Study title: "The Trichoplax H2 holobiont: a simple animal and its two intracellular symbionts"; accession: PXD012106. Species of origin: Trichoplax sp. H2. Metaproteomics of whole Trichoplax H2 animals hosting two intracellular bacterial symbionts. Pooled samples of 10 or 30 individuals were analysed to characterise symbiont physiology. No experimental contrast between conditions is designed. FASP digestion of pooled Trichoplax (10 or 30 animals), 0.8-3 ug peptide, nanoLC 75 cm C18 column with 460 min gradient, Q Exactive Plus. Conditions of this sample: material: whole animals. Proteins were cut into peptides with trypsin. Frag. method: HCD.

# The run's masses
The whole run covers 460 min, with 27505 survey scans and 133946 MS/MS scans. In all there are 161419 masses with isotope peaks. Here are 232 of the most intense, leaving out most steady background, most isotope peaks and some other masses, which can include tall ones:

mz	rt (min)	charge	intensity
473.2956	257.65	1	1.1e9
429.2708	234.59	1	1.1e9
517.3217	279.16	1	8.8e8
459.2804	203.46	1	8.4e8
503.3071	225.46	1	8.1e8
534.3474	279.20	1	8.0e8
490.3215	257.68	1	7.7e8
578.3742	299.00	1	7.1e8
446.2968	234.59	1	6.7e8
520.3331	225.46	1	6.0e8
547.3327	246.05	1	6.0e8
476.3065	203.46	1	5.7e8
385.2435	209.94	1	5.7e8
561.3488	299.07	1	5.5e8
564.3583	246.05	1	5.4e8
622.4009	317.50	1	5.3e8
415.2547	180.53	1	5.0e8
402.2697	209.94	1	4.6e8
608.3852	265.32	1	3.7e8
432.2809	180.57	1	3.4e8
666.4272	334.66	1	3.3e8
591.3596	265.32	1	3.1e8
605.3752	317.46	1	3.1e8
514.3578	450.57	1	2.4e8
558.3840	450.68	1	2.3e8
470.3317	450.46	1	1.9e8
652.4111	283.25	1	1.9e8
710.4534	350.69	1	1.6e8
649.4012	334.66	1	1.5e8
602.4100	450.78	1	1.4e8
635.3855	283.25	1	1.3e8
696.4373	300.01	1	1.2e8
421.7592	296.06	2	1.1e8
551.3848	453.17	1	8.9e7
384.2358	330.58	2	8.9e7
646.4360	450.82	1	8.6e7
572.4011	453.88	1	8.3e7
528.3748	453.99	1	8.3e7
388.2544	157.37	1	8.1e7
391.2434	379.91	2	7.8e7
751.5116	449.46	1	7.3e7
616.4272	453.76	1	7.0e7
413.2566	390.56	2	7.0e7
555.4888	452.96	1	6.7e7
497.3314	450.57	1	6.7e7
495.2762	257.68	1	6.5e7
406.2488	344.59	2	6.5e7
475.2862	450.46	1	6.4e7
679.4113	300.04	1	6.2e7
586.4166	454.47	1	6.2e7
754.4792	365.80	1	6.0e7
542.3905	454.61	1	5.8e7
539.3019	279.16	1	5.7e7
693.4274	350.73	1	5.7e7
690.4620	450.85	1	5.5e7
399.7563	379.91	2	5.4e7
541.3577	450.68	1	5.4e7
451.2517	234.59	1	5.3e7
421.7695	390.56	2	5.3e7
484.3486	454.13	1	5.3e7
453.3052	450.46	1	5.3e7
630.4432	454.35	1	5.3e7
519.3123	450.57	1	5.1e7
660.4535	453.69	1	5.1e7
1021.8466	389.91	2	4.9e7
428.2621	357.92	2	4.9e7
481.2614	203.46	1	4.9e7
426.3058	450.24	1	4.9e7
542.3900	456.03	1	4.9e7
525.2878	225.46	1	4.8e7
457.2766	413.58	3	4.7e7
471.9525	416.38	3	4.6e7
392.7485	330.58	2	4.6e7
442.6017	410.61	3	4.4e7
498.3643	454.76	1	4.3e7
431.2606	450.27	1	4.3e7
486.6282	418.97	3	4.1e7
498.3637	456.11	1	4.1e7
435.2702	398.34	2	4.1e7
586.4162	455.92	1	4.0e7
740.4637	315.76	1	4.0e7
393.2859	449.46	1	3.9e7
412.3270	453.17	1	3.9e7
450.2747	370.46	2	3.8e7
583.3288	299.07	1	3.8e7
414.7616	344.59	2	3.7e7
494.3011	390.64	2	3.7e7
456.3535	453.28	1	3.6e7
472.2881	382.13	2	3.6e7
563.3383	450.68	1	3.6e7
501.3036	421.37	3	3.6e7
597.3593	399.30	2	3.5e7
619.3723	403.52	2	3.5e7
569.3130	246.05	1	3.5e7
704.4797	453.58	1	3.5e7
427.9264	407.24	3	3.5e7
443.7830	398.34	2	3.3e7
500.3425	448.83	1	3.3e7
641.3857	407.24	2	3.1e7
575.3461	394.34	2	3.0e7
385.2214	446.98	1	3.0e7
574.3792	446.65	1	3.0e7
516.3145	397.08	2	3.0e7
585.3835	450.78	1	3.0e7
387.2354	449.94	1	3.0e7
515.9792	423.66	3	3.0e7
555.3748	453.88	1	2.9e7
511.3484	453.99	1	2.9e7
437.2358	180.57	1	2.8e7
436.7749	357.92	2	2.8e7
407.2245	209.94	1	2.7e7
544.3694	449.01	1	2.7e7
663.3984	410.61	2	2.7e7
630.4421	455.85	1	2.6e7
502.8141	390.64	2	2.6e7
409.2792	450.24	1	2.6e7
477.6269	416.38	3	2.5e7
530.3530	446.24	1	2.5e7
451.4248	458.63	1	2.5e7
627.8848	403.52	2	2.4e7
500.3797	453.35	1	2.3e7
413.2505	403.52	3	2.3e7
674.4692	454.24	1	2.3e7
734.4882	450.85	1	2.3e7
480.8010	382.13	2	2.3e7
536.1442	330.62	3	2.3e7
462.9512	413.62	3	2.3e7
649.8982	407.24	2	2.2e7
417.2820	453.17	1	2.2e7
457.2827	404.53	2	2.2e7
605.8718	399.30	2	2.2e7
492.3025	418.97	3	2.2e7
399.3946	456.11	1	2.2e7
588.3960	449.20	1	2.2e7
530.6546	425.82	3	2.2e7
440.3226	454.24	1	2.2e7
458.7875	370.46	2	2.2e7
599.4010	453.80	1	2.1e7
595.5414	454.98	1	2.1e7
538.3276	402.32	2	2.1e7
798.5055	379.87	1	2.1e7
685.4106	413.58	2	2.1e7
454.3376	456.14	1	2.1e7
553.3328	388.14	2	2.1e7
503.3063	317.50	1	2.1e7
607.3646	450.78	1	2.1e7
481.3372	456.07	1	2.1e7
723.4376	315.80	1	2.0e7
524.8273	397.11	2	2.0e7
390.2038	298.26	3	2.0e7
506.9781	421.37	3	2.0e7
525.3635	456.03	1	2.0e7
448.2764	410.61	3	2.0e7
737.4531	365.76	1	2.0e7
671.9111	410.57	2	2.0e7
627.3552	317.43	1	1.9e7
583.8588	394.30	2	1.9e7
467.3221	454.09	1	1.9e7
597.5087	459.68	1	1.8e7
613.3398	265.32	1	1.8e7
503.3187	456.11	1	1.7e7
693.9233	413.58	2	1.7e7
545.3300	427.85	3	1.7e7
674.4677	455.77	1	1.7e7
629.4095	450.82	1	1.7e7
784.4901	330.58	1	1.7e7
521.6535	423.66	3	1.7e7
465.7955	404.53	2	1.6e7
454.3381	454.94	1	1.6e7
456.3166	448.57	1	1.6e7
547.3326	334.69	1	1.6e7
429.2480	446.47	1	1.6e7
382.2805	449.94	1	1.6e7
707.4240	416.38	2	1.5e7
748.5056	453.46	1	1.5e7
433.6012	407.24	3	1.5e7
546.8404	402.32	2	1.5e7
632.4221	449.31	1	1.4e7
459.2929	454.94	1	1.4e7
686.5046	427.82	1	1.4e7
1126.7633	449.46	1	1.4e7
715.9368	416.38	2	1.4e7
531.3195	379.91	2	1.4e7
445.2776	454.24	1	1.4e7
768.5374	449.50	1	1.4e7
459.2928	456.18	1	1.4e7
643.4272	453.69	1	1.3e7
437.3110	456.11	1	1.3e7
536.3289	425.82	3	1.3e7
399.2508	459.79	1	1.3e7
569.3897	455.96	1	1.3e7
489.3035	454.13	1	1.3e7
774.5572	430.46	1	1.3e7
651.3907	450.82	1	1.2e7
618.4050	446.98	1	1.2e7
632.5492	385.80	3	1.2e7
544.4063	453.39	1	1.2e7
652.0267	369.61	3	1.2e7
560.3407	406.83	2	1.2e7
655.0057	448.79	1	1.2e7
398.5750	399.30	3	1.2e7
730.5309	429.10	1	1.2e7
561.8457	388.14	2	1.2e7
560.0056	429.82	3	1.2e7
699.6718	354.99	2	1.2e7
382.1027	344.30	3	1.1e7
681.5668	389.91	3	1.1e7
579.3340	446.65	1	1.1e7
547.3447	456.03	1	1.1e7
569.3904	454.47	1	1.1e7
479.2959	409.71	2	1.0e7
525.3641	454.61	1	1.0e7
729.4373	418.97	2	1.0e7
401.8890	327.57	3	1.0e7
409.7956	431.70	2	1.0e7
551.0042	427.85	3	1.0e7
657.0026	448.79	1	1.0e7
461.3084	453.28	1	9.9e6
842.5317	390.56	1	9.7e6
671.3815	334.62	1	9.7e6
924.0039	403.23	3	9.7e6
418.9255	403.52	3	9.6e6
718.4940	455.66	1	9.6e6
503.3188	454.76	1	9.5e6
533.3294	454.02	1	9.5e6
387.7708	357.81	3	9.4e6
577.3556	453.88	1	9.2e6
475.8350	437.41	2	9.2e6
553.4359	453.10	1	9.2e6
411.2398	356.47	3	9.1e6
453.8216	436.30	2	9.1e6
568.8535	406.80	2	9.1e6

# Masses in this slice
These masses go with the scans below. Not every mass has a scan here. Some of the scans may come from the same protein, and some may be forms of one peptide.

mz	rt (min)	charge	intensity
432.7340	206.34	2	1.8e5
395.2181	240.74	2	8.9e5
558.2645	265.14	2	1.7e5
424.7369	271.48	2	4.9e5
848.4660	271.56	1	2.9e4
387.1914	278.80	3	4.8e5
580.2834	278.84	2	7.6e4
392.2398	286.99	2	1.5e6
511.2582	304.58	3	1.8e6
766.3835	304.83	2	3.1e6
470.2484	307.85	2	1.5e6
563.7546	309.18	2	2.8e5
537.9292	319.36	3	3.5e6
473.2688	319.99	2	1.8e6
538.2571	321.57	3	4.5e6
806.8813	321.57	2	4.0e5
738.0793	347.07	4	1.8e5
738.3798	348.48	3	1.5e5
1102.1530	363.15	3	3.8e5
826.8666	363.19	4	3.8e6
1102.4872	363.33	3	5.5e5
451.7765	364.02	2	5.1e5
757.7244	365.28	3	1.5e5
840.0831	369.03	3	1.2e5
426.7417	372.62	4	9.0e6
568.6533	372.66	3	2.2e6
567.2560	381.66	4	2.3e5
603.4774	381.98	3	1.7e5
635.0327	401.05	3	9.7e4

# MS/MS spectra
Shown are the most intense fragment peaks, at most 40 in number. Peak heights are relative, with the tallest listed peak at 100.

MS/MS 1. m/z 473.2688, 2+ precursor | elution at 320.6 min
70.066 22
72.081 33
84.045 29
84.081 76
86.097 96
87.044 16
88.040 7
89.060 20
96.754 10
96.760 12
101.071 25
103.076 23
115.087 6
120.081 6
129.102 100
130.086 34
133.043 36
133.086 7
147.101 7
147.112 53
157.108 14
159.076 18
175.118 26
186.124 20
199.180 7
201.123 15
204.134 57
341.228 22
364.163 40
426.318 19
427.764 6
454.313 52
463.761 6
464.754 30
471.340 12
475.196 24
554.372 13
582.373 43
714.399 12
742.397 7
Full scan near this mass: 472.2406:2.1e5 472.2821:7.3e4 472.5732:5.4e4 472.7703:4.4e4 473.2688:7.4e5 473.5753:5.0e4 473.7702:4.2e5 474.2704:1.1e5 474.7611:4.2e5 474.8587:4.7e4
Fragment matches:
129.10 → y1-H2O
86.10 → imm(L/I)
84.08 → imm(K-NH3)
204.13 → y2
147.11 → y1
454.31 → b4
582.37 → b5
364.16 → y3
133.04 → imm(C(cam))
130.09 → y1-NH3
464.75 → parent-NH3++
84.05 → imm(Q-NH3)
101.07 → imm(Q)
475.20 → y4-NH3
341.23 → b3
186.12 → y2-H2O
426.32 → a4
554.37 → a5
742.40 → b6
Peptide matches:
- RALIQC[+57.0215]GK: 0.99
From: Metallo-beta-lactamase domain-containing protein (TRIADDRAFT_37642, B3RTI2, Trichoplax adhaerens)

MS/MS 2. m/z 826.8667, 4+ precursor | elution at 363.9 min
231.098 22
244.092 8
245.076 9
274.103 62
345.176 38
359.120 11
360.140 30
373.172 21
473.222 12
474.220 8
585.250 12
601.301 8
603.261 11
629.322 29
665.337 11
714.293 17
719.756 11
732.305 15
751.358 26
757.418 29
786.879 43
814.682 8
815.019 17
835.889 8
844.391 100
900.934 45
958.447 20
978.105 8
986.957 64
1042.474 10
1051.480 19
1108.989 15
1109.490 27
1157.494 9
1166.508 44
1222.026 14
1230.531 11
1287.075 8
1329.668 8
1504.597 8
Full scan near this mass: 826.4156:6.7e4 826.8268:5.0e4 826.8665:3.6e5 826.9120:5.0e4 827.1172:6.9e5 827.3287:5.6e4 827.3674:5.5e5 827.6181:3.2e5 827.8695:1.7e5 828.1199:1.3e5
Fragment matches:
844.39 → y15++
986.96 → y18++
274.10 → b3
900.93 → y16++
1166.51 → y21++
786.88 → y14++
345.18 → a4
360.14 → internal TEE
757.42 → y6
629.32 → y5
1109.49 → y20++ M+1
751.36 → y13++
231.10 → internal TE
373.17 → b4
958.45 → y17++
1051.48 → y19++
714.29 → b7-H2O
1108.99 → y20++
732.31 → b7
1222.03 → y22-NH3++
585.25 → b6-H2O
473.22 → internal TEEL
1230.53 → y22++
665.34 → y11++
603.26 → b6
359.12 → internal QDD
1042.47 → y19-H2O++
1157.49 → y21-H2O++
245.08 → internal DE
244.09 → internal QD
1329.67 → y11
978.11 → y26+++
474.22 → b5
1504.60 → b14
1287.08 → y23++
Peptide matches:
- SEGVTEELQDDEGDIDAGDEAKEDKPRDEL: 0.99
From: Protein disulfide-isomerase (TRIADDRAFT_52862, B3RMN2, Trichoplax adhaerens)

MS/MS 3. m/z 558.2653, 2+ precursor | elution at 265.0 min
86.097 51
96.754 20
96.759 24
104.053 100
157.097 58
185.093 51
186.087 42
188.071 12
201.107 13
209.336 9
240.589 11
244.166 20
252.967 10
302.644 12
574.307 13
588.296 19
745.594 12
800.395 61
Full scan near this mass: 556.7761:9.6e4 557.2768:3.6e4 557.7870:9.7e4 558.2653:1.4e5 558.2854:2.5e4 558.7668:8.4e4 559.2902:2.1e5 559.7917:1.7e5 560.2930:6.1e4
Fragment matches:
104.05 → imm(M)
800.40 → y7
157.10 → a2
185.09 → b2
244.17 → y2
574.31 → y5
Peptide matches:
- SPMPEAC[+57.0215]VPK: 0.90
From: Mammalian ependymin-related protein 1 (TRIADDRAFT_62544, B3SE41, Trichoplax adhaerens)

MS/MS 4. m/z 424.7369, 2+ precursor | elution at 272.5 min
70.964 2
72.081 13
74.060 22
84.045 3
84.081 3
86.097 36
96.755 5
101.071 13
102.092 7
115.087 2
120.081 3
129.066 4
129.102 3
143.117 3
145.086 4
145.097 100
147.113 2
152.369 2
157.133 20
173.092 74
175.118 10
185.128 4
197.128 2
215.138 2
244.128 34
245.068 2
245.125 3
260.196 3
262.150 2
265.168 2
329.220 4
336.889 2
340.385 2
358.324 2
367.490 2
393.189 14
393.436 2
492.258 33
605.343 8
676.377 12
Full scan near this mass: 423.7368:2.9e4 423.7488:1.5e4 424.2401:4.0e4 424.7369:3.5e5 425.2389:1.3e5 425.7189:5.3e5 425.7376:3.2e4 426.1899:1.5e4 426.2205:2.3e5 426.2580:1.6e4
Fragment matches:
145.10 → a2
173.09 → b2
86.10 → imm(L/I)
244.13 → b3
492.26 → y4
74.06 → a1
157.13 → internal AI-CO
393.19 → y3
72.08 → imm(V)
676.38 → y6
175.12 → y1
605.34 → y5
185.13 → internal AI
245.13 → y2-NH3
262.15 → y2
Peptide matches:
- TAAIVMSR: 0.99
From: Metallo-beta-lactamase domain-containing protein (TRIADDRAFT_37642, B3RTI2, Trichoplax adhaerens)

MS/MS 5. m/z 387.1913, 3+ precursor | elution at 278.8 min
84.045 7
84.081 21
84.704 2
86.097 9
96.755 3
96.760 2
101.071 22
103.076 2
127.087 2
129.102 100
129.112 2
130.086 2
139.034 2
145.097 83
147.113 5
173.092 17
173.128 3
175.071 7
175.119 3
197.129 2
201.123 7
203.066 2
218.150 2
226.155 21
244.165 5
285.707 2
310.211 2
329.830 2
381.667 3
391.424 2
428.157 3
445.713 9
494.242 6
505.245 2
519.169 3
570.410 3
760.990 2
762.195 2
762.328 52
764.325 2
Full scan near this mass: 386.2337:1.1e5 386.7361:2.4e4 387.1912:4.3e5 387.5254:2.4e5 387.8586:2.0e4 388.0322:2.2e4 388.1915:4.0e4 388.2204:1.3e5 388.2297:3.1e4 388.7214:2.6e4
Fragment matches:
129.10 → y1-H2O
145.10 → a2
762.33 → y6
226.16 → y2-H2O
84.08 → imm(K-NH3)
173.09 → b2
445.71 → y7++
494.24 → y8++
147.11 → y1
244.17 → y2
519.17 → internal PC[+57.0215]C[+57.0215]T
381.67 → y6++
329.83 → y8+++
130.09 → y1-NH3
505.25 → y4
Peptide matches:
- TAPKPC[+57.0215]C[+57.0215]TPK: 0.99
From: Mammalian ependymin-related protein 1 (TRIADDRAFT_62544, B3SE41, Trichoplax adhaerens)

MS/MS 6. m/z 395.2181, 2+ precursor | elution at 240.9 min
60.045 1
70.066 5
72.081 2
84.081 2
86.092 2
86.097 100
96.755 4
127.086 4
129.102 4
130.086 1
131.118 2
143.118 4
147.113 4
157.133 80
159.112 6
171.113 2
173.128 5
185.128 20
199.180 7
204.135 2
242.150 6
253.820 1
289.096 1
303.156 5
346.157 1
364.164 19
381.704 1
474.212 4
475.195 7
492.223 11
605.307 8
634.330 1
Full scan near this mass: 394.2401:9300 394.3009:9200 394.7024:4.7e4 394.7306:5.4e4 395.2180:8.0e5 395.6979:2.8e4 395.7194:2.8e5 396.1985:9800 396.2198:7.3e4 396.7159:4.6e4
Compared with scan 1, this peptide measures about 156.10 Da lighter. Recurring here: that scan's y1, y2 and y3. Shifted by that mass: that scan's b3 to 185.13 (b2 here).
Fragment matches:
86.10 → imm(L/I)
157.13 → a2
185.13 → b2
364.16 → y3
492.22 → y4
605.31 → y5
475.20 → y4-NH3
242.15 → internal IQ
303.16 → y5++
129.10 → y1-H2O
474.21 → y4-H2O
147.11 → y1
204.14 → y2
84.08 → imm(K-NH3)
130.09 → y1-NH3
289.10 → internal QC[+57.0215]
Peptide matches:
- ALIQC[+57.0215]GK: 0.99
From: Metallo-beta-lactamase domain-containing protein (TRIADDRAFT_37642, B3RTI2, Trichoplax adhaerens)

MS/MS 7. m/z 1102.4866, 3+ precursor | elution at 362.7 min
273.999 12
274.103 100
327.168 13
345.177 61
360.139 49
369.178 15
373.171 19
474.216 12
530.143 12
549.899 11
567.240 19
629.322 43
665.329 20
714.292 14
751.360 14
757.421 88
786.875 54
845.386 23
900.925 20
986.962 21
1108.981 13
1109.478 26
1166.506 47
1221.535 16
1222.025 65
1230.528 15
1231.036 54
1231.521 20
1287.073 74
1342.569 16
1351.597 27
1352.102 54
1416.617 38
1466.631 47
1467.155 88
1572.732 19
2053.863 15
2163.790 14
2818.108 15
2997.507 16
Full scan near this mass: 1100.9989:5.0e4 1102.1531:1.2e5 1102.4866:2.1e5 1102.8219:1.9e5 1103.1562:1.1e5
Fragment matches:
274.10 → b3
757.42 → y6
1287.07 → y23++
1222.03 → y22-NH3++
345.18 → a4
1352.10 → y24++ M+1
786.88 → y14++
1231.04 → y22++ M+1
360.14 → internal TEE
1166.51 → y21++
1466.63 → y26++
629.32 → y5
1351.60 → y24++
1109.48 → y20++ M+1
845.39 → b8
986.96 → y18++
900.93 → y16++
665.33 → y11++
373.17 → b4
1572.73 → y14
1221.54 → y22-H2O++
1342.57 → y24-H2O++
1230.53 → y22++
751.36 → y13++
714.29 → b7-H2O
1108.98 → y20++
474.22 → b5
Peptide matches:
- SEGVTEELQDDEGDIDAGDEAKEDKPRDEL via the M+1 peak: 0.99
From: Protein disulfide-isomerase (TRIADDRAFT_52862, B3RMN2, Trichoplax adhaerens)

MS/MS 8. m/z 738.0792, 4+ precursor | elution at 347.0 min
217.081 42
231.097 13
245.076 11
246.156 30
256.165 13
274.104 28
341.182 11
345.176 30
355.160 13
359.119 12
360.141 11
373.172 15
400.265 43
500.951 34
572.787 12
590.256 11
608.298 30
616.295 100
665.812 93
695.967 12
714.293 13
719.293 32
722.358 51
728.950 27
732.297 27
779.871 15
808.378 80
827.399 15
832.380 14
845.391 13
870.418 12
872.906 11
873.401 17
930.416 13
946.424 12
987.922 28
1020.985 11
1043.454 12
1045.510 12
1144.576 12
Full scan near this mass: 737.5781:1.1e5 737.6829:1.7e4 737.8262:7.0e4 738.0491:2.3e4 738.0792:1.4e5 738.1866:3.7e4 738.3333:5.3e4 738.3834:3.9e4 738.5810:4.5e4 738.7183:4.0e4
Fragment matches:
665.81 → y12++
808.38 → y15++
722.36 → y13++
400.27 → y3
217.08 → b2
608.30 → y11++
345.18 → a4
987.92 → y18++
274.10 → b3
732.30 → b7
873.40 → y16++ M+1
373.17 → b4
779.87 → y14++
714.29 → b7-H2O
231.10 → internal TE
930.42 → y17++
845.39 → b8
355.16 → b4-H2O
359.12 → internal QDD
1144.58 → y10
1043.45 → y19-NH3++
572.79 → y10++
341.18 → internal DKP
245.08 → internal DE
360.14 → internal TEE
872.91 → y16++
Peptide matches:
- SEGVTEELQDDEGDIDAGDEAKEDKPR via the M+2 peak: 0.98
From: Protein disulfide-isomerase (TRIADDRAFT_52862, B3RMN2, Trichoplax adhaerens)

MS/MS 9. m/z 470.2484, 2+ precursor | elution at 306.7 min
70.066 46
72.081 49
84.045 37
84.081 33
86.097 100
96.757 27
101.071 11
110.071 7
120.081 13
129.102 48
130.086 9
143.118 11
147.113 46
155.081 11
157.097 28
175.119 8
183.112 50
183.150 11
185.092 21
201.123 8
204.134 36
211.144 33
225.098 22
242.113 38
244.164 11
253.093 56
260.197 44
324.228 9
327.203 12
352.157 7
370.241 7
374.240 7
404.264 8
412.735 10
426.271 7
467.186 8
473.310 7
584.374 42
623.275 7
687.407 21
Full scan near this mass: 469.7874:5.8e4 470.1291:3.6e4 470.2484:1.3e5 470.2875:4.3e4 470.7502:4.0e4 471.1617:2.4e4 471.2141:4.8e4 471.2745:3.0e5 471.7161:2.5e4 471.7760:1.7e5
Fragment matches:
86.10 → imm(L/I)
253.09 → b2
72.08 → imm(V)
129.10 → y1-H2O
147.11 → y1
204.13 → y2
84.08 → imm(K-NH3)
157.10 → internal VG
225.10 → a2
687.41 → y7
327.20 → internal VGIG
412.74 → y8++
130.09 → y1-NH3
467.19 → b4
110.07 → imm(H)
473.31 → y5
352.16 → b3
374.24 → y4
623.28 → b6
Peptide matches:
- DHVDVGIGK: 0.99
From: Metallo-beta-lactamase domain-containing protein (TRIADDRAFT_37642, B3RTI2, Trichoplax adhaerens)

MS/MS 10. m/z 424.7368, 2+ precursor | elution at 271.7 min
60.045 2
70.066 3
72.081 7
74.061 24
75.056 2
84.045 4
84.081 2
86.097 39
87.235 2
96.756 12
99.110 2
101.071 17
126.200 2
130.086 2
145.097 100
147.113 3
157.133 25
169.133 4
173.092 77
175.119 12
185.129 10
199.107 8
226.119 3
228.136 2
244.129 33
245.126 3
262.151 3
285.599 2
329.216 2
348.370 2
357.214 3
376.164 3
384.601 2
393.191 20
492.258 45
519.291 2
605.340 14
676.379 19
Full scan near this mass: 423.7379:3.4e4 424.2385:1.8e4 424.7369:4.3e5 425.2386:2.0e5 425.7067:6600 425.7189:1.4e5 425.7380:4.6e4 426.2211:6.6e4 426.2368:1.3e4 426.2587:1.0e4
The same precursor as scan 4. Shared peaks include scan 4's b2, b3, y1, y2, y3, y4, y5 and y6.
Fragment matches:
145.10 → a2
173.09 → b2
492.26 → y4
86.10 → imm(L/I)
244.13 → b3
157.13 → internal AI-CO
74.06 → a1
393.19 → y3
676.38 → y6
605.34 → y5
175.12 → y1
185.13 → internal AI
72.08 → imm(V)
376.16 → y3-NH3
245.13 → y2-NH3
226.12 → b3-H2O
262.15 → y2
357.21 → b4
329.22 → a4
60.05 → imm(S)
Peptide matches:
- TAAIVMSR: 0.99
From: Metallo-beta-lactamase domain-containing protein (TRIADDRAFT_37642, B3RTI2, Trichoplax adhaerens)

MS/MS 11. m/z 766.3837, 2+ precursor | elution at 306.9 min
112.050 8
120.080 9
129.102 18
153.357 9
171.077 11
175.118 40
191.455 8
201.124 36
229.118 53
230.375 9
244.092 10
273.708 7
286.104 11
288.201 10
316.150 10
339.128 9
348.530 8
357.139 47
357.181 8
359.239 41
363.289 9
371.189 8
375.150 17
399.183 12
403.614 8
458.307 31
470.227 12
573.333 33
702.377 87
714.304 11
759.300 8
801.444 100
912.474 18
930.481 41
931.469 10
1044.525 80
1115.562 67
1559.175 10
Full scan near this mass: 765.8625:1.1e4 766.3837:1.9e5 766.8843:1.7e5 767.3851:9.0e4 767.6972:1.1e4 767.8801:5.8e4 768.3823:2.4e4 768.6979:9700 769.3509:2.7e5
Fragment matches:
801.44 → y7
702.38 → y6
1044.53 → y9
1115.56 → y10
229.12 → b2
930.48 → y8
359.24 → y3
175.12 → y1
201.12 → a2
573.33 → y5
458.31 → y4
912.47 → y8-H2O
375.15 → internal DSTA
470.23 → b5-H2O
399.18 → b4-H2O
244.09 → internal NE
288.20 → y2
316.15 → b3
Peptide matches:
- IDSTANEVEDVAIR: 0.99
From: Protein disulfide-isomerase (TRIADDRAFT_52862, B3RMN2, Trichoplax adhaerens)

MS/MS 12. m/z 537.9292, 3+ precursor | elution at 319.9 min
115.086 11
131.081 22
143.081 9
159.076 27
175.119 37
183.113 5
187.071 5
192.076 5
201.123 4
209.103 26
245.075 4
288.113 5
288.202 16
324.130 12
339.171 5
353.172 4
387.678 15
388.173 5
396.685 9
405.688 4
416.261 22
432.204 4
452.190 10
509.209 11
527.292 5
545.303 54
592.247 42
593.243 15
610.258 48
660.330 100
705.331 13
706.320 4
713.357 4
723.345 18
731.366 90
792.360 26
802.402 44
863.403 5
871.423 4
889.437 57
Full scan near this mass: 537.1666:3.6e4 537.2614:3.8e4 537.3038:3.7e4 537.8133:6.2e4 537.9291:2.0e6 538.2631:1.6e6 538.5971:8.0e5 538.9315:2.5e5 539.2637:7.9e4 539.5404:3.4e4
Fragment matches:
660.33 → y5
731.37 → y6
889.44 → y8
545.30 → y4
610.26 → b6
802.40 → y7
592.25 → b6-H2O
175.12 → y1
159.08 → internal GT
209.10 → b2
792.36 → b8-H2O
416.26 → y3
131.08 → internal GT-CO
723.35 → b7
288.20 → y2
705.33 → b7-H2O
324.13 → b3
115.09 → internal AA-CO
509.21 → b5
452.19 → b4
396.69 → b8-H2O++
143.08 → internal AA
187.07 → internal AD
863.40 → b9-H2O
183.11 → internal LS-H2O
527.29 → y4-H2O
432.20 → b9-H2O++
245.08 → internal DE
713.36 → y6-H2O
706.32 → b7-NH3
353.17 → b7-H2O++
871.42 → y8-H2O
201.12 → internal LS
405.69 → b8++
Peptide matches:
- AHDQGTLSAADEQLR: 0.99
From: Metallo-beta-lactamase domain-containing protein (TRIADDRAFT_37642, B3RTI2, Trichoplax adhaerens)

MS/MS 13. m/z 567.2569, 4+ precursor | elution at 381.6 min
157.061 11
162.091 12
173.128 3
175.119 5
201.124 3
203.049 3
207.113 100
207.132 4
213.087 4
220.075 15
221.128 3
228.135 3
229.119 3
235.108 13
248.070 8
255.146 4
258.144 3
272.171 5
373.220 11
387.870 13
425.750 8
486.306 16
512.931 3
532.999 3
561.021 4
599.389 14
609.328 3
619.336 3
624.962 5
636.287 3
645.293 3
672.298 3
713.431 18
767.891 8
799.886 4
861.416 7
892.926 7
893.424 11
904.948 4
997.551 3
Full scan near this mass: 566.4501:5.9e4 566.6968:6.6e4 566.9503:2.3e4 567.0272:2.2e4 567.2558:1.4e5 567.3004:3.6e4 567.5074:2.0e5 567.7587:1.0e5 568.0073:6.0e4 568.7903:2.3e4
Fragment matches:
207.11 → a2
713.43 → y6
486.31 → y4
220.08 → internal C[+57.0215]S-CO
599.39 → y5
235.11 → b2
893.42 → y15++ M+1
373.22 → y3
425.75 → y7++
767.89 → y13-CH4SO++
248.07 → internal C[+57.0215]S
892.93 → y15++
175.12 → y1
272.17 → y2
255.15 → y2-NH3
799.89 → y13++
997.55 → y8
228.14 → internal NL
609.33 → y10-H2O++
Peptide matches:
- SFC[+57.0215]SGEDM[+15.9949]THTFHNLLTPR: 0.99
From: Metallo-beta-lactamase domain-containing protein (TRIADDRAFT_37642, B3RTI2, Trichoplax adhaerens)

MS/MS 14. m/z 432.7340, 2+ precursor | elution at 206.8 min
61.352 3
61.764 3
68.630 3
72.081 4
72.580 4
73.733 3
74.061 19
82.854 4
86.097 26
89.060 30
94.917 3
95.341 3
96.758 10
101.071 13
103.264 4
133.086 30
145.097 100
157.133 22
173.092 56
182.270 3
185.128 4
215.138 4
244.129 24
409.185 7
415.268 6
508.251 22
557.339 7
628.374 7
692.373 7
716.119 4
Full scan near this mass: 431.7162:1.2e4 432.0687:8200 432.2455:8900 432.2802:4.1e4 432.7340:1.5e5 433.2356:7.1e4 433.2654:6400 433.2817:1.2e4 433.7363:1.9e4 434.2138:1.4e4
Against scan 4, this peptide measures about 15.99 Da heavier. Recurring here: scan 4's b2 and b3. Shifted by that mass: scan 4's y3 to 409.19, y4 to 508.25, y6 to 692.37.
Fragment matches:
145.10 → a2
173.09 → b2
86.10 → imm(L/I)
244.13 → b3
508.25 → y4
157.13 → internal AI-CO
74.06 → a1
628.37 → y6-CH4SO
557.34 → y5-CH4SO
409.19 → y3
692.37 → y6
185.13 → internal AI
72.08 → imm(V)
Peptide matches:
- TAAIVM[+15.9949]SR: 0.99
From: Metallo-beta-lactamase domain-containing protein (TRIADDRAFT_37642, B3RTI2, Trichoplax adhaerens)

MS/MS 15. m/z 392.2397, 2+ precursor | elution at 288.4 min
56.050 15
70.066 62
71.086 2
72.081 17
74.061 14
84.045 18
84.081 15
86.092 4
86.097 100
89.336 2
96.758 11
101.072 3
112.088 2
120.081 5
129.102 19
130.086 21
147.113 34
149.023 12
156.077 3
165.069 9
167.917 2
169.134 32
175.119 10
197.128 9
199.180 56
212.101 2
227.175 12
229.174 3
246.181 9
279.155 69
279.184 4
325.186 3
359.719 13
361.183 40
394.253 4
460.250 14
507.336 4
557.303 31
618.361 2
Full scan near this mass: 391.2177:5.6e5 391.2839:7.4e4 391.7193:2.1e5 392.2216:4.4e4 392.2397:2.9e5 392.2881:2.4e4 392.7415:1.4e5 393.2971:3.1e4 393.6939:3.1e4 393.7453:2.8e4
Fragment matches:
86.10 → imm(L/I)
279.16 → y5++
70.07 → imm(P)
199.18 → a2
361.18 → y3
169.13 → internal PV-CO
557.30 → y5
84.05 → imm(E-H2O)
72.08 → imm(V)
460.25 → y4
227.18 → b2
175.12 → y1
197.13 → internal PV
112.09 → imm(R-NH3)
Peptide matches:
- LLPVGER: 0.90
From: Metallo-beta-lactamase domain-containing protein (TRIADDRAFT_37642, B3RTI2, Trichoplax adhaerens)

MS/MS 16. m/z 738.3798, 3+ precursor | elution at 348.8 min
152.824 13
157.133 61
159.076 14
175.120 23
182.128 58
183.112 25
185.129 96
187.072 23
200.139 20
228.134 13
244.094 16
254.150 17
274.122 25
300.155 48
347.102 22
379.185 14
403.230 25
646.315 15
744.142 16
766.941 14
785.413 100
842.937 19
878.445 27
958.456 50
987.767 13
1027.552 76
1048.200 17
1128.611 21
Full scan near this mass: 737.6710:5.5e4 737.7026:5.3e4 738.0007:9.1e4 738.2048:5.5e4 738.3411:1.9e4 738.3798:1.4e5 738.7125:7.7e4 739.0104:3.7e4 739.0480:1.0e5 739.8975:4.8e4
Fragment matches:
785.41 → y14++
185.13 → b2
1027.55 → y8
157.13 → a2
958.46 → y17++
878.45 → y16++
274.12 → internal LC[+57.0215]
175.12 → y1
187.07 → internal AD
347.10 → internal C[+57.0215]AD
1128.61 → y9
842.94 → y15++
159.08 → internal AD-CO
Peptide matches:
- IALC[+57.0215]ADPSSGLTPEQKELQR: 0.90
From: Isobutyryl-CoA dehydrogenase, mitochondrial (TRIADDRAFT_33057, B3SC38, Trichoplax adhaerens)

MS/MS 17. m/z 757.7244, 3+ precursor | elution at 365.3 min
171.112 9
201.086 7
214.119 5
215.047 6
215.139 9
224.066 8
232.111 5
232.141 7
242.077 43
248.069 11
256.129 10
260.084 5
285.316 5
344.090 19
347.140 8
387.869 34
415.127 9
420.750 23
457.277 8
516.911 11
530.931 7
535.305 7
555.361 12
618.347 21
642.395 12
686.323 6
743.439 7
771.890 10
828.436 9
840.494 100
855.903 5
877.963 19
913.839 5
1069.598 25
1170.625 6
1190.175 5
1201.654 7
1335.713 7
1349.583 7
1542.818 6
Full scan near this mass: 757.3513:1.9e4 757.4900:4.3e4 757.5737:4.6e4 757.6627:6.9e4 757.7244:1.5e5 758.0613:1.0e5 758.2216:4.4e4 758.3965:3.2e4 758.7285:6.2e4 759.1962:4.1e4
Fragment matches:
1069.60 → y10
877.96 → y16++
771.89 → y14++
171.11 → b2
828.44 → y15++
535.31 → y10++
1170.63 → y11
Peptide matches:
- GISC[+57.0215]VVIENETPGINLGKNEK: 0.90
From: Isobutyryl-CoA dehydrogenase, mitochondrial (TRIADDRAFT_33057, B3SC38, Trichoplax adhaerens)

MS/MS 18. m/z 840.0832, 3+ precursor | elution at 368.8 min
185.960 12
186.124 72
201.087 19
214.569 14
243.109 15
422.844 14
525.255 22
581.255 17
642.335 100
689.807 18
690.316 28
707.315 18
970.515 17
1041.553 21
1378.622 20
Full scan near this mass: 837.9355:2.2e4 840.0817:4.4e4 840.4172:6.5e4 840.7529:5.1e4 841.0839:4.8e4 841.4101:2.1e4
Fragment matches:
642.34 → y5
1041.55 → y9
1378.62 → b13
201.09 → b2
689.81 → b13++
970.52 → y8
243.11 → internal NQ
Peptide matches:
- AEPSEHTIAANQEVANTLPFHNK: 0.60
From: Metallo-beta-lactamase domain-containing protein (TRIADDRAFT_37642, B3RTI2, Trichoplax adhaerens), if the peptide is right

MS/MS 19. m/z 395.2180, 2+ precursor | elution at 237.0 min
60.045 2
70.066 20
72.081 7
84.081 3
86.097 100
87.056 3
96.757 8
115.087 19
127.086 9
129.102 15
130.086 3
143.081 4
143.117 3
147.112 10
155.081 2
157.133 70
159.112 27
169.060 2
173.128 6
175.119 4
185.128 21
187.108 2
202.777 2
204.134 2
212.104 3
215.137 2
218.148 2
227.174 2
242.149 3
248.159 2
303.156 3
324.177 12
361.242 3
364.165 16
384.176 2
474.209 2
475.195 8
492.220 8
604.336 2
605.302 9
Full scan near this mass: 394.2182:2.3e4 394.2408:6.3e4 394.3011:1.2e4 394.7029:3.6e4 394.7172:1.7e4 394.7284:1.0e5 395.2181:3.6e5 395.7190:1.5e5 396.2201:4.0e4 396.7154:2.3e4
Same precursor as scan 6, but 4 min earlier. Shared peaks include that scan's b2, y1, y2, y3, y4, y5 and y5++.
Fragment matches:
86.10 → imm(L/I)
157.13 → a2
185.13 → b2
364.17 → y3
129.10 → y1-H2O
147.11 → y1
605.30 → y5
475.20 → y4-NH3
492.22 → y4
84.08 → imm(K-NH3)
303.16 → y5++
130.09 → y1-NH3
242.15 → internal IQ
204.13 → y2
474.21 → y4-H2O
187.11 → y2-NH3
227.17 → internal LI
Peptide matches:
- ALIQC[+57.0215]GK: 0.99
From: Metallo-beta-lactamase domain-containing protein (TRIADDRAFT_37642, B3RTI2, Trichoplax adhaerens)

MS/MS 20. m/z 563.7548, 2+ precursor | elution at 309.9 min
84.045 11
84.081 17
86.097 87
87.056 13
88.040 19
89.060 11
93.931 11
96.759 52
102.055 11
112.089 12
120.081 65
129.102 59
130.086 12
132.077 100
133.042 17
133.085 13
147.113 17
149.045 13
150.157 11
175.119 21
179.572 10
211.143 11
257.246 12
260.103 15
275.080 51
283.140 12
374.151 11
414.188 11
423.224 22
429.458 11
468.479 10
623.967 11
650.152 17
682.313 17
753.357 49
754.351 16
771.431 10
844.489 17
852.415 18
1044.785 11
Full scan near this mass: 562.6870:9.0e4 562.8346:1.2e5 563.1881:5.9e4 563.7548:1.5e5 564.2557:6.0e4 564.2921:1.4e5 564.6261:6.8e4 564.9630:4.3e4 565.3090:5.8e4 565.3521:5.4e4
Fragment matches:
120.08 → imm(F)
129.10 → y1-H2O
275.08 → b2
753.36 → y6
423.22 → y3
852.42 → y7
682.31 → y5
147.11 → y1
133.04 → imm(C(cam))
84.08 → imm(K-NH3)
87.06 → a1
130.09 → y1-NH3
374.15 → b3
84.05 → imm(E-H2O)
102.06 → imm(E)
Peptide matches:
- NC[+57.0215]VAC[+57.0215]VFEK: 0.99
From: Arp2/3 complex 34 kDa subunit (TRIADDRAFT_50117, B3RQR0, Trichoplax adhaerens)

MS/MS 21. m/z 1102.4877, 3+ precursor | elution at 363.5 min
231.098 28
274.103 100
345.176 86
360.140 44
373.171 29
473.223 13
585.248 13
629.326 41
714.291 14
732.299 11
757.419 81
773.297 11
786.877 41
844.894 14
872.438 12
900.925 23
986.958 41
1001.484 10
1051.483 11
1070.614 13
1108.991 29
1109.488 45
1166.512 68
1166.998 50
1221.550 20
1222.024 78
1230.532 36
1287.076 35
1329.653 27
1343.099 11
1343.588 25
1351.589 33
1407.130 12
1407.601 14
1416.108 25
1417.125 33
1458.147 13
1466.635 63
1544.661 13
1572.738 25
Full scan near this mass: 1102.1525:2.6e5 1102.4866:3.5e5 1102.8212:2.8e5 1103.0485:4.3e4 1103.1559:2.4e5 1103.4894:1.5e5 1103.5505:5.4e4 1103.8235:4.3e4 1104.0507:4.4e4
Fragment matches:
274.10 → b3
345.18 → a4
757.42 → y6
1222.02 → y22-NH3++
1166.51 → y21++
1466.64 → y26++
1109.49 → y20++ M+1
360.14 → internal TEE
986.96 → y18++
629.33 → y5
786.88 → y14++
1230.53 → y22++
1287.08 → y23++
1351.59 → y24++
373.17 → b4
1108.99 → y20++
231.10 → internal TE
1329.65 → y11
1572.74 → y14
1416.11 → y25++
900.93 → y16++
1221.55 → y22-H2O++
1407.60 → y25-NH3++
714.29 → b7-H2O
473.22 → internal TEEL
1458.15 → y26-NH3++
1544.66 → y28++
585.25 → b6-H2O
872.44 → y7
1407.13 → y25-H2O++
1343.10 → y24-NH3++
732.30 → b7
1051.48 → y19++
1001.48 → y8
Peptide matches:
- SEGVTEELQDDEGDIDAGDEAKEDKPRDEL via the M+1 peak: 0.99
From: Protein disulfide-isomerase (TRIADDRAFT_52862, B3RMN2, Trichoplax adhaerens)

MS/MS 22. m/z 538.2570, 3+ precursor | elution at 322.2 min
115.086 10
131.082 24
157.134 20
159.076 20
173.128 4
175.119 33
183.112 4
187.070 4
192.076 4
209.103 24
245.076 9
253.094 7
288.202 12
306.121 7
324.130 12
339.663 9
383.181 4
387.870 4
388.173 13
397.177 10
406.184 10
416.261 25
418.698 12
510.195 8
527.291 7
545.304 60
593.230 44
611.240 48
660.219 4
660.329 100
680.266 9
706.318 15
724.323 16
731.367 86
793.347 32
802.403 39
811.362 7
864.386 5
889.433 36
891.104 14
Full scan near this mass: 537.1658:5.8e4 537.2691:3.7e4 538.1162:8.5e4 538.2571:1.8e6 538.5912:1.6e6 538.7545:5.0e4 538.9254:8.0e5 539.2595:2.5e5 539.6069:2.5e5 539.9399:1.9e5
Compared with scan 12, this peptide measures about 0.98 Da heavier. The peaks in common include that scan's y1, y2, y3, y4, y5, y6, y7 and y8. Moved by the same mass, divided by the ion's charge: scan 12's b5 to 510.20, b6 to 611.24, b7 to 724.32, b8++ to 406.18.
Fragment matches:
660.33 → y5
731.37 → y6
545.30 → y4
611.24 → b6
593.23 → b6-H2O
802.40 → y7
889.43 → y8
175.12 → y1
793.35 → b8-H2O
416.26 → y3
131.08 → internal GT-CO
209.10 → b2
159.08 → internal GT
724.32 → b7
706.32 → b7-H2O
288.20 → y2
324.13 → b3
406.18 → b8++
397.18 → b8-H2O++
245.08 → internal DQ[+0.9840]
510.20 → b5
306.12 → b6++
253.09 → internal HD
811.36 → b8
527.29 → y4-H2O
864.39 → b9-H2O
187.07 → internal Q[+0.9840]G
Peptide matches:
- AHDQ[+0.9840]GTLSAADEQLR: 0.95
From: Metallo-beta-lactamase domain-containing protein (TRIADDRAFT_37642, B3RTI2, Trichoplax adhaerens)

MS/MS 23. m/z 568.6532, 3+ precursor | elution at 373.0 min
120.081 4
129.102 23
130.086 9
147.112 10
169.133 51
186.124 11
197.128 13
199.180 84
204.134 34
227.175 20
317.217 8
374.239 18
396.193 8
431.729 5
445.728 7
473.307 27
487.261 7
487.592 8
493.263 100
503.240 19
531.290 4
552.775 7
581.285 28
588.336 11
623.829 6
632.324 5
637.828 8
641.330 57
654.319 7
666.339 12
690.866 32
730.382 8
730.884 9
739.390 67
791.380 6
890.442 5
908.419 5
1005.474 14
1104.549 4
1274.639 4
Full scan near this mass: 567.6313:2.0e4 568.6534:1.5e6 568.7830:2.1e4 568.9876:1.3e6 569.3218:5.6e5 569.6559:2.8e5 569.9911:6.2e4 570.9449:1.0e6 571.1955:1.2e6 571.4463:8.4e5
Relative to scan 9, this peptide measures about 764.46 Da heavier. The peaks in common include scan 9's y1, y2, y4 and y5.
Fragment matches:
493.26 → y14+++
199.18 → a2
739.39 → y14++
641.33 → y12++
169.13 → internal PV-CO
204.13 → y2
690.87 → y13++
473.31 → y5
129.10 → y1-H2O
227.18 → b2
374.24 → y4
197.13 → internal PV
588.34 → y6
186.12 → y2-H2O
147.11 → y1
130.09 → y1-NH3
730.88 → y14-NH3++
317.22 → y3
730.38 → y14-H2O++
654.32 → internal PVGERD
632.32 → y12-H2O++
Peptide matches:
- LLPVGERDHVDVGIGK: 0.99
From: Metallo-beta-lactamase domain-containing protein (TRIADDRAFT_37642, B3RTI2, Trichoplax adhaerens)

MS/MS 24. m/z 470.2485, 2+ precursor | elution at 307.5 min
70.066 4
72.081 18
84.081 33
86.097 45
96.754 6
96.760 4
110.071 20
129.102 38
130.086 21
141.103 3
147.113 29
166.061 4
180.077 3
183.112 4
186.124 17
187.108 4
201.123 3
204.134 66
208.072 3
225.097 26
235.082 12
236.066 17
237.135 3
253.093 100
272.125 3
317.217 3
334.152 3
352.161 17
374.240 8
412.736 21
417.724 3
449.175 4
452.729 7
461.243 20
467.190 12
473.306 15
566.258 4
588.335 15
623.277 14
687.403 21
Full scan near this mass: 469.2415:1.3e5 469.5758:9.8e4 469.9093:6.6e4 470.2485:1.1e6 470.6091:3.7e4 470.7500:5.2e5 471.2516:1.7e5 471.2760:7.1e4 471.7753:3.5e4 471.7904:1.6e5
Same precursor as scan 9. Recurring here: scan 9's b4, b6, y1, y2, y4, y5, y7 and y8++.
Fragment matches:
253.09 → b2
204.13 → y2
86.10 → imm(L/I)
129.10 → y1-H2O
84.08 → imm(K-NH3)
147.11 → y1
225.10 → a2
412.74 → y8++
130.09 → y1-NH3
687.40 → y7
461.24 → parent-H2O++
110.07 → imm(H)
72.08 → imm(V)
186.12 → y2-H2O
352.16 → b3
473.31 → y5
588.34 → y6
623.28 → b6
467.19 → b4
235.08 → b2-H2O
374.24 → y4
187.11 → y2-NH3
449.18 → b4-H2O
566.26 → b5
334.15 → b3-H2O
317.22 → y3
237.14 → internal HV
272.13 → internal DVG
Peptide matches:
- DHVDVGIGK: 0.99
From: Metallo-beta-lactamase domain-containing protein (TRIADDRAFT_37642, B3RTI2, Trichoplax adhaerens)

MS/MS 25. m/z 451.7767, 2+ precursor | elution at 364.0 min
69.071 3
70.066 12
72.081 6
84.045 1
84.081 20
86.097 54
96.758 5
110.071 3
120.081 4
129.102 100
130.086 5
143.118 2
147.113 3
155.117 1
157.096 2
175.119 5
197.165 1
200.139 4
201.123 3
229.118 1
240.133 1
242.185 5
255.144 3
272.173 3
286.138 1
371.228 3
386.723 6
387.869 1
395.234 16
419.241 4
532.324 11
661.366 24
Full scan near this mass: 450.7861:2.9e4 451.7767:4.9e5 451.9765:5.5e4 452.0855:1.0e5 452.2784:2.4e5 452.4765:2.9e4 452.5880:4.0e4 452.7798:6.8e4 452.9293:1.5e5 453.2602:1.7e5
Fragment matches:
86.10 → imm(L/I)
661.37 → y5
84.08 → imm(K-NH3)
395.23 → y6++
70.07 → imm(P)
532.32 → y4
386.72 → y6-NH3++
242.19 → b2
175.12 → y1
419.24 → y3
120.08 → imm(F)
371.23 → b3
255.14 → y2-NH3
272.17 → y2
84.05 → imm(E-H2O)
Peptide matches:
- IKELFPR: 0.99
From: Metallo-beta-lactamase domain-containing protein (TRIADDRAFT_37642, B3RTI2, Trichoplax adhaerens)

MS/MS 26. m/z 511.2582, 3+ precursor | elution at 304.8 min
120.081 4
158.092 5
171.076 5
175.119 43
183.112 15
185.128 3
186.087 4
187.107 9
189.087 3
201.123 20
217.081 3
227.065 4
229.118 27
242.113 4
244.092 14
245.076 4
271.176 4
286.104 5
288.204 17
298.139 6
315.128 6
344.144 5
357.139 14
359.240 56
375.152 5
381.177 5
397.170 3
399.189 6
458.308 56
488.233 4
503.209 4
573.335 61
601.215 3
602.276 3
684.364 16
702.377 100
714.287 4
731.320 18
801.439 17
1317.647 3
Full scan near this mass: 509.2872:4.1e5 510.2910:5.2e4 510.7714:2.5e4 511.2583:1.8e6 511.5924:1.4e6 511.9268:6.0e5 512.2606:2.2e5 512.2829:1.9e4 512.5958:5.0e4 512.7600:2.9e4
The same neutral mass as scan 11, at another charge, but 2 min earlier. Shared peaks include that scan's b2, y1, y2, y3, y4, y5, y6 and y7.
Fragment matches:
702.38 → y6
573.34 → y5
359.24 → y3
458.31 → y4
175.12 → y1
229.12 → b2
201.12 → a2
731.32 → b7
288.20 → y2
801.44 → y7
684.36 → y6-H2O
244.09 → internal NE
298.14 → b3-H2O
399.19 → b4-H2O
315.13 → internal ANE
171.08 → internal ST-H2O
158.09 → y1-NH3
375.15 → internal DSTA
344.14 → internal VED
227.07 → internal ED-H2O
714.29 → b7-NH3
271.18 → y2-NH3
245.08 → internal ED
186.09 → internal AN
488.23 → b5
602.28 → b6
217.08 → internal ED-CO
185.13 → internal AI
189.09 → internal ST
Peptide matches:
- IDSTANEVEDVAIR: 0.99
From: Protein disulfide-isomerase (TRIADDRAFT_52862, B3RMN2, Trichoplax adhaerens)

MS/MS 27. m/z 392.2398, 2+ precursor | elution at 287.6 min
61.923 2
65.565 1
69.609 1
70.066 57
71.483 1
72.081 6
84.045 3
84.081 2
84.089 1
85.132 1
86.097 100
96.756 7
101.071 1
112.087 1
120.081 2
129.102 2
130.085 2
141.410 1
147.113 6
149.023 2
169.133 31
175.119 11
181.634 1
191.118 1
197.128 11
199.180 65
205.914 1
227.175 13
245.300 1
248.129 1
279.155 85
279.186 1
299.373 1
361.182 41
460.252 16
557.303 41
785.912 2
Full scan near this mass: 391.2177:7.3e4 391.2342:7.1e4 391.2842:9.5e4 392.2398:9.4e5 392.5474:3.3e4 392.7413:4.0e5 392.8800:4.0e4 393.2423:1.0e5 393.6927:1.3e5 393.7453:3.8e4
Same precursor as scan 15. Recurring here: that scan's b2, y1, y3, y4, y5 and y5++.
Fragment matches:
86.10 → imm(L/I)
279.16 → y5++
199.18 → a2
70.07 → imm(P)
361.18 → y3
557.30 → y5
169.13 → internal PV-CO
460.25 → y4
227.18 → b2
175.12 → y1
197.13 → internal PV
72.08 → imm(V)
84.05 → imm(E-H2O)
112.09 → imm(R-NH3)
Peptide matches:
- LLPVGER: 0.90
From: Metallo-beta-lactamase domain-containing protein (TRIADDRAFT_37642, B3RTI2, Trichoplax adhaerens)

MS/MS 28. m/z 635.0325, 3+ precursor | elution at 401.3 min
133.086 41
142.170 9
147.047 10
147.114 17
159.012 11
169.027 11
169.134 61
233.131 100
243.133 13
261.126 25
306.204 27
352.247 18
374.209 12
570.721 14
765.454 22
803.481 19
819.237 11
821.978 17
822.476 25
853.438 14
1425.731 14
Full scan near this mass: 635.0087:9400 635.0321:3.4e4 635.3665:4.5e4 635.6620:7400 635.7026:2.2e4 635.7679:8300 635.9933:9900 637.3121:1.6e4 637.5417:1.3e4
Fragment matches:
233.13 → a2
822.48 → y14++ M+1
261.13 → b2
765.45 → y13++
803.48 → y7
147.11 → y1
821.98 → y14++
243.13 → internal LE
374.21 → b3
Peptide matches:
- M[+15.9949]ILLEIENKIVETTLK: 0.90
From: Arp2/3 complex 34 kDa subunit (TRIADDRAFT_50117, B3RQR0, Trichoplax adhaerens)

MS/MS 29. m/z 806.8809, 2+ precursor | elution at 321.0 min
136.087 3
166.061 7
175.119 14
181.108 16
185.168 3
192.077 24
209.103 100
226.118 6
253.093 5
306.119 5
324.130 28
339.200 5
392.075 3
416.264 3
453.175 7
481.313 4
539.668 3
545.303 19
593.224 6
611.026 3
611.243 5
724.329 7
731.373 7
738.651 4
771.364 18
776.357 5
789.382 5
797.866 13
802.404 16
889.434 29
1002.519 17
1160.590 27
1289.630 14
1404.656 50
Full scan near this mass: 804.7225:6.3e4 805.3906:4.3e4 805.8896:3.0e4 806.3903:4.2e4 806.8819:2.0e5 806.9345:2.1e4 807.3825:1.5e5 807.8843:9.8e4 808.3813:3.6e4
The same neutral mass as scan 22, in a different charge state. Shared peaks include that scan's b6, b7, y1, y3, y4, y6, y7 and y8.
Fragment matches:
209.10 → b2
1404.66 → y13
889.43 → y8
324.13 → b3
1160.59 → y11
545.30 → y4
771.36 → y14++
1002.52 → y9
802.40 → y7
181.11 → a2
175.12 → y1
1289.63 → y12
453.18 → b4
724.33 → b7
731.37 → y6
306.12 → b3-H2O
253.09 → internal HD
611.24 → b6
416.26 → y3
Peptide matches:
- AHDQ[+0.9840]GTLSAADEQLR: 0.99
From: Metallo-beta-lactamase domain-containing protein (TRIADDRAFT_37642, B3RTI2, Trichoplax adhaerens)

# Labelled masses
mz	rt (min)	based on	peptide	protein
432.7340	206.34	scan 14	TAAIVM[+15.9949]SR	Metallo-beta-lactamase domain-containing protein (B3RTI2)
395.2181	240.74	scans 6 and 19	ALIQC[+57.0215]GK	Metallo-beta-lactamase domain-containing protein (B3RTI2)
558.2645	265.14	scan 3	SPMPEAC[+57.0215]VPK	Mammalian ependymin-related protein 1 (B3SE41)
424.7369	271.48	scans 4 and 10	TAAIVMSR	Metallo-beta-lactamase domain-containing protein (B3RTI2)
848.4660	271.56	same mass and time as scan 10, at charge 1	TAAIVMSR	Metallo-beta-lactamase domain-containing protein (B3RTI2)
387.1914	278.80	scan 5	TAPKPC[+57.0215]C[+57.0215]TPK	Mammalian ependymin-related protein 1 (B3SE41)
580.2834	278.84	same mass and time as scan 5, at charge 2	TAPKPC[+57.0215]C[+57.0215]TPK	Mammalian ependymin-related protein 1 (B3SE41)
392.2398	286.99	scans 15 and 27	LLPVGER	Metallo-beta-lactamase domain-containing protein (B3RTI2)
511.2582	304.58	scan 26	IDSTANEVEDVAIR	Protein disulfide-isomerase (B3RMN2)
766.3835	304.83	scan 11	IDSTANEVEDVAIR	Protein disulfide-isomerase (B3RMN2)
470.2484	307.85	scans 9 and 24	DHVDVGIGK	Metallo-beta-lactamase domain-containing protein (B3RTI2)
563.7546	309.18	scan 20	NC[+57.0215]VAC[+57.0215]VFEK	Arp2/3 complex 34 kDa subunit (B3RQR0)
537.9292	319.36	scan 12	AHDQGTLSAADEQLR	Metallo-beta-lactamase domain-containing protein (B3RTI2)
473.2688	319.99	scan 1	RALIQC[+57.0215]GK	Metallo-beta-lactamase domain-containing protein (B3RTI2)
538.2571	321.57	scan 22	AHDQ[+0.9840]GTLSAADEQLR	Metallo-beta-lactamase domain-containing protein (B3RTI2)
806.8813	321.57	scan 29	AHDQ[+0.9840]GTLSAADEQLR	Metallo-beta-lactamase domain-containing protein (B3RTI2)
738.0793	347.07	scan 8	SEGVTEELQDDEGDIDAGDEAKEDKPR via the M+2 peak	Protein disulfide-isomerase (B3RMN2)
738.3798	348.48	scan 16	IALC[+57.0215]ADPSSGLTPEQKELQR	Isobutyryl-CoA dehydrogenase, mitochondrial (B3SC38)
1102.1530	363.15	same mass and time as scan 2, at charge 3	SEGVTEELQDDEGDIDAGDEAKEDKPRDEL	Protein disulfide-isomerase (B3RMN2)
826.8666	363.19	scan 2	SEGVTEELQDDEGDIDAGDEAKEDKPRDEL	Protein disulfide-isomerase (B3RMN2)
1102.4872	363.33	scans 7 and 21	SEGVTEELQDDEGDIDAGDEAKEDKPRDEL via the M+1 peak	Protein disulfide-isomerase (B3RMN2)
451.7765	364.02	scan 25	IKELFPR	Metallo-beta-lactamase domain-containing protein (B3RTI2)
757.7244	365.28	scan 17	GISC[+57.0215]VVIENETPGINLGKNEK	Isobutyryl-CoA dehydrogenase, mitochondrial (B3SC38)
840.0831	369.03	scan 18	AEPSEHTIAANQEVANTLPFHNK (uncertain)	Metallo-beta-lactamase domain-containing protein (B3RTI2), if the peptide is right
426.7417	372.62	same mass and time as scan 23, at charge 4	LLPVGERDHVDVGIGK	Metallo-beta-lactamase domain-containing protein (B3RTI2)
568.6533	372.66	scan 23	LLPVGERDHVDVGIGK	Metallo-beta-lactamase domain-containing protein (B3RTI2)
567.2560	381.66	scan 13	SFC[+57.0215]SGEDM[+15.9949]THTFHNLLTPR	Metallo-beta-lactamase domain-containing protein (B3RTI2)
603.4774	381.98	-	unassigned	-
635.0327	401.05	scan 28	M[+15.9949]ILLEIENKIVETTLK	Arp2/3 complex 34 kDa subunit (B3RQR0)

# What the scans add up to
- Scans 1, 4, 6, 9, 10, 12, 13, 14, 15, 19, 22, 23, 24, 25, 27 and 29: 9 peptides of Metallo-beta-lactamase domain-containing protein (TRIADDRAFT_37642, B3RTI2, Trichoplax adhaerens). These scans cover residues 37-43, 217-240, 294-312, 490-504 and 635-642 of its 697 residues. Scan 18 may belong here too.
- Scans 2, 7, 8, 11, 21 and 26: 3 peptides of Protein disulfide-isomerase (TRIADDRAFT_52862, B3RMN2, Trichoplax adhaerens). These scans cover residues 407-420 and 462-491 of its 491 residues.
- Scans 3 and 5: 2 peptides of Mammalian ependymin-related protein 1 (TRIADDRAFT_62544, B3SE41, Trichoplax adhaerens). These scans cover residues 17-26 and 109-118 of its 216 residues.
- Scans 16 and 17: 2 peptides of Isobutyryl-CoA dehydrogenase, mitochondrial (TRIADDRAFT_33057, B3SC38, Trichoplax adhaerens). These scans cover residues 30-49 and 211-231 of its 416 residues.
- Scans 20 and 28: 2 peptides of Arp2/3 complex 34 kDa subunit (TRIADDRAFT_50117, B3RQR0, Trichoplax adhaerens). These scans cover residues 1-16 and 115-123 of its 299 residues.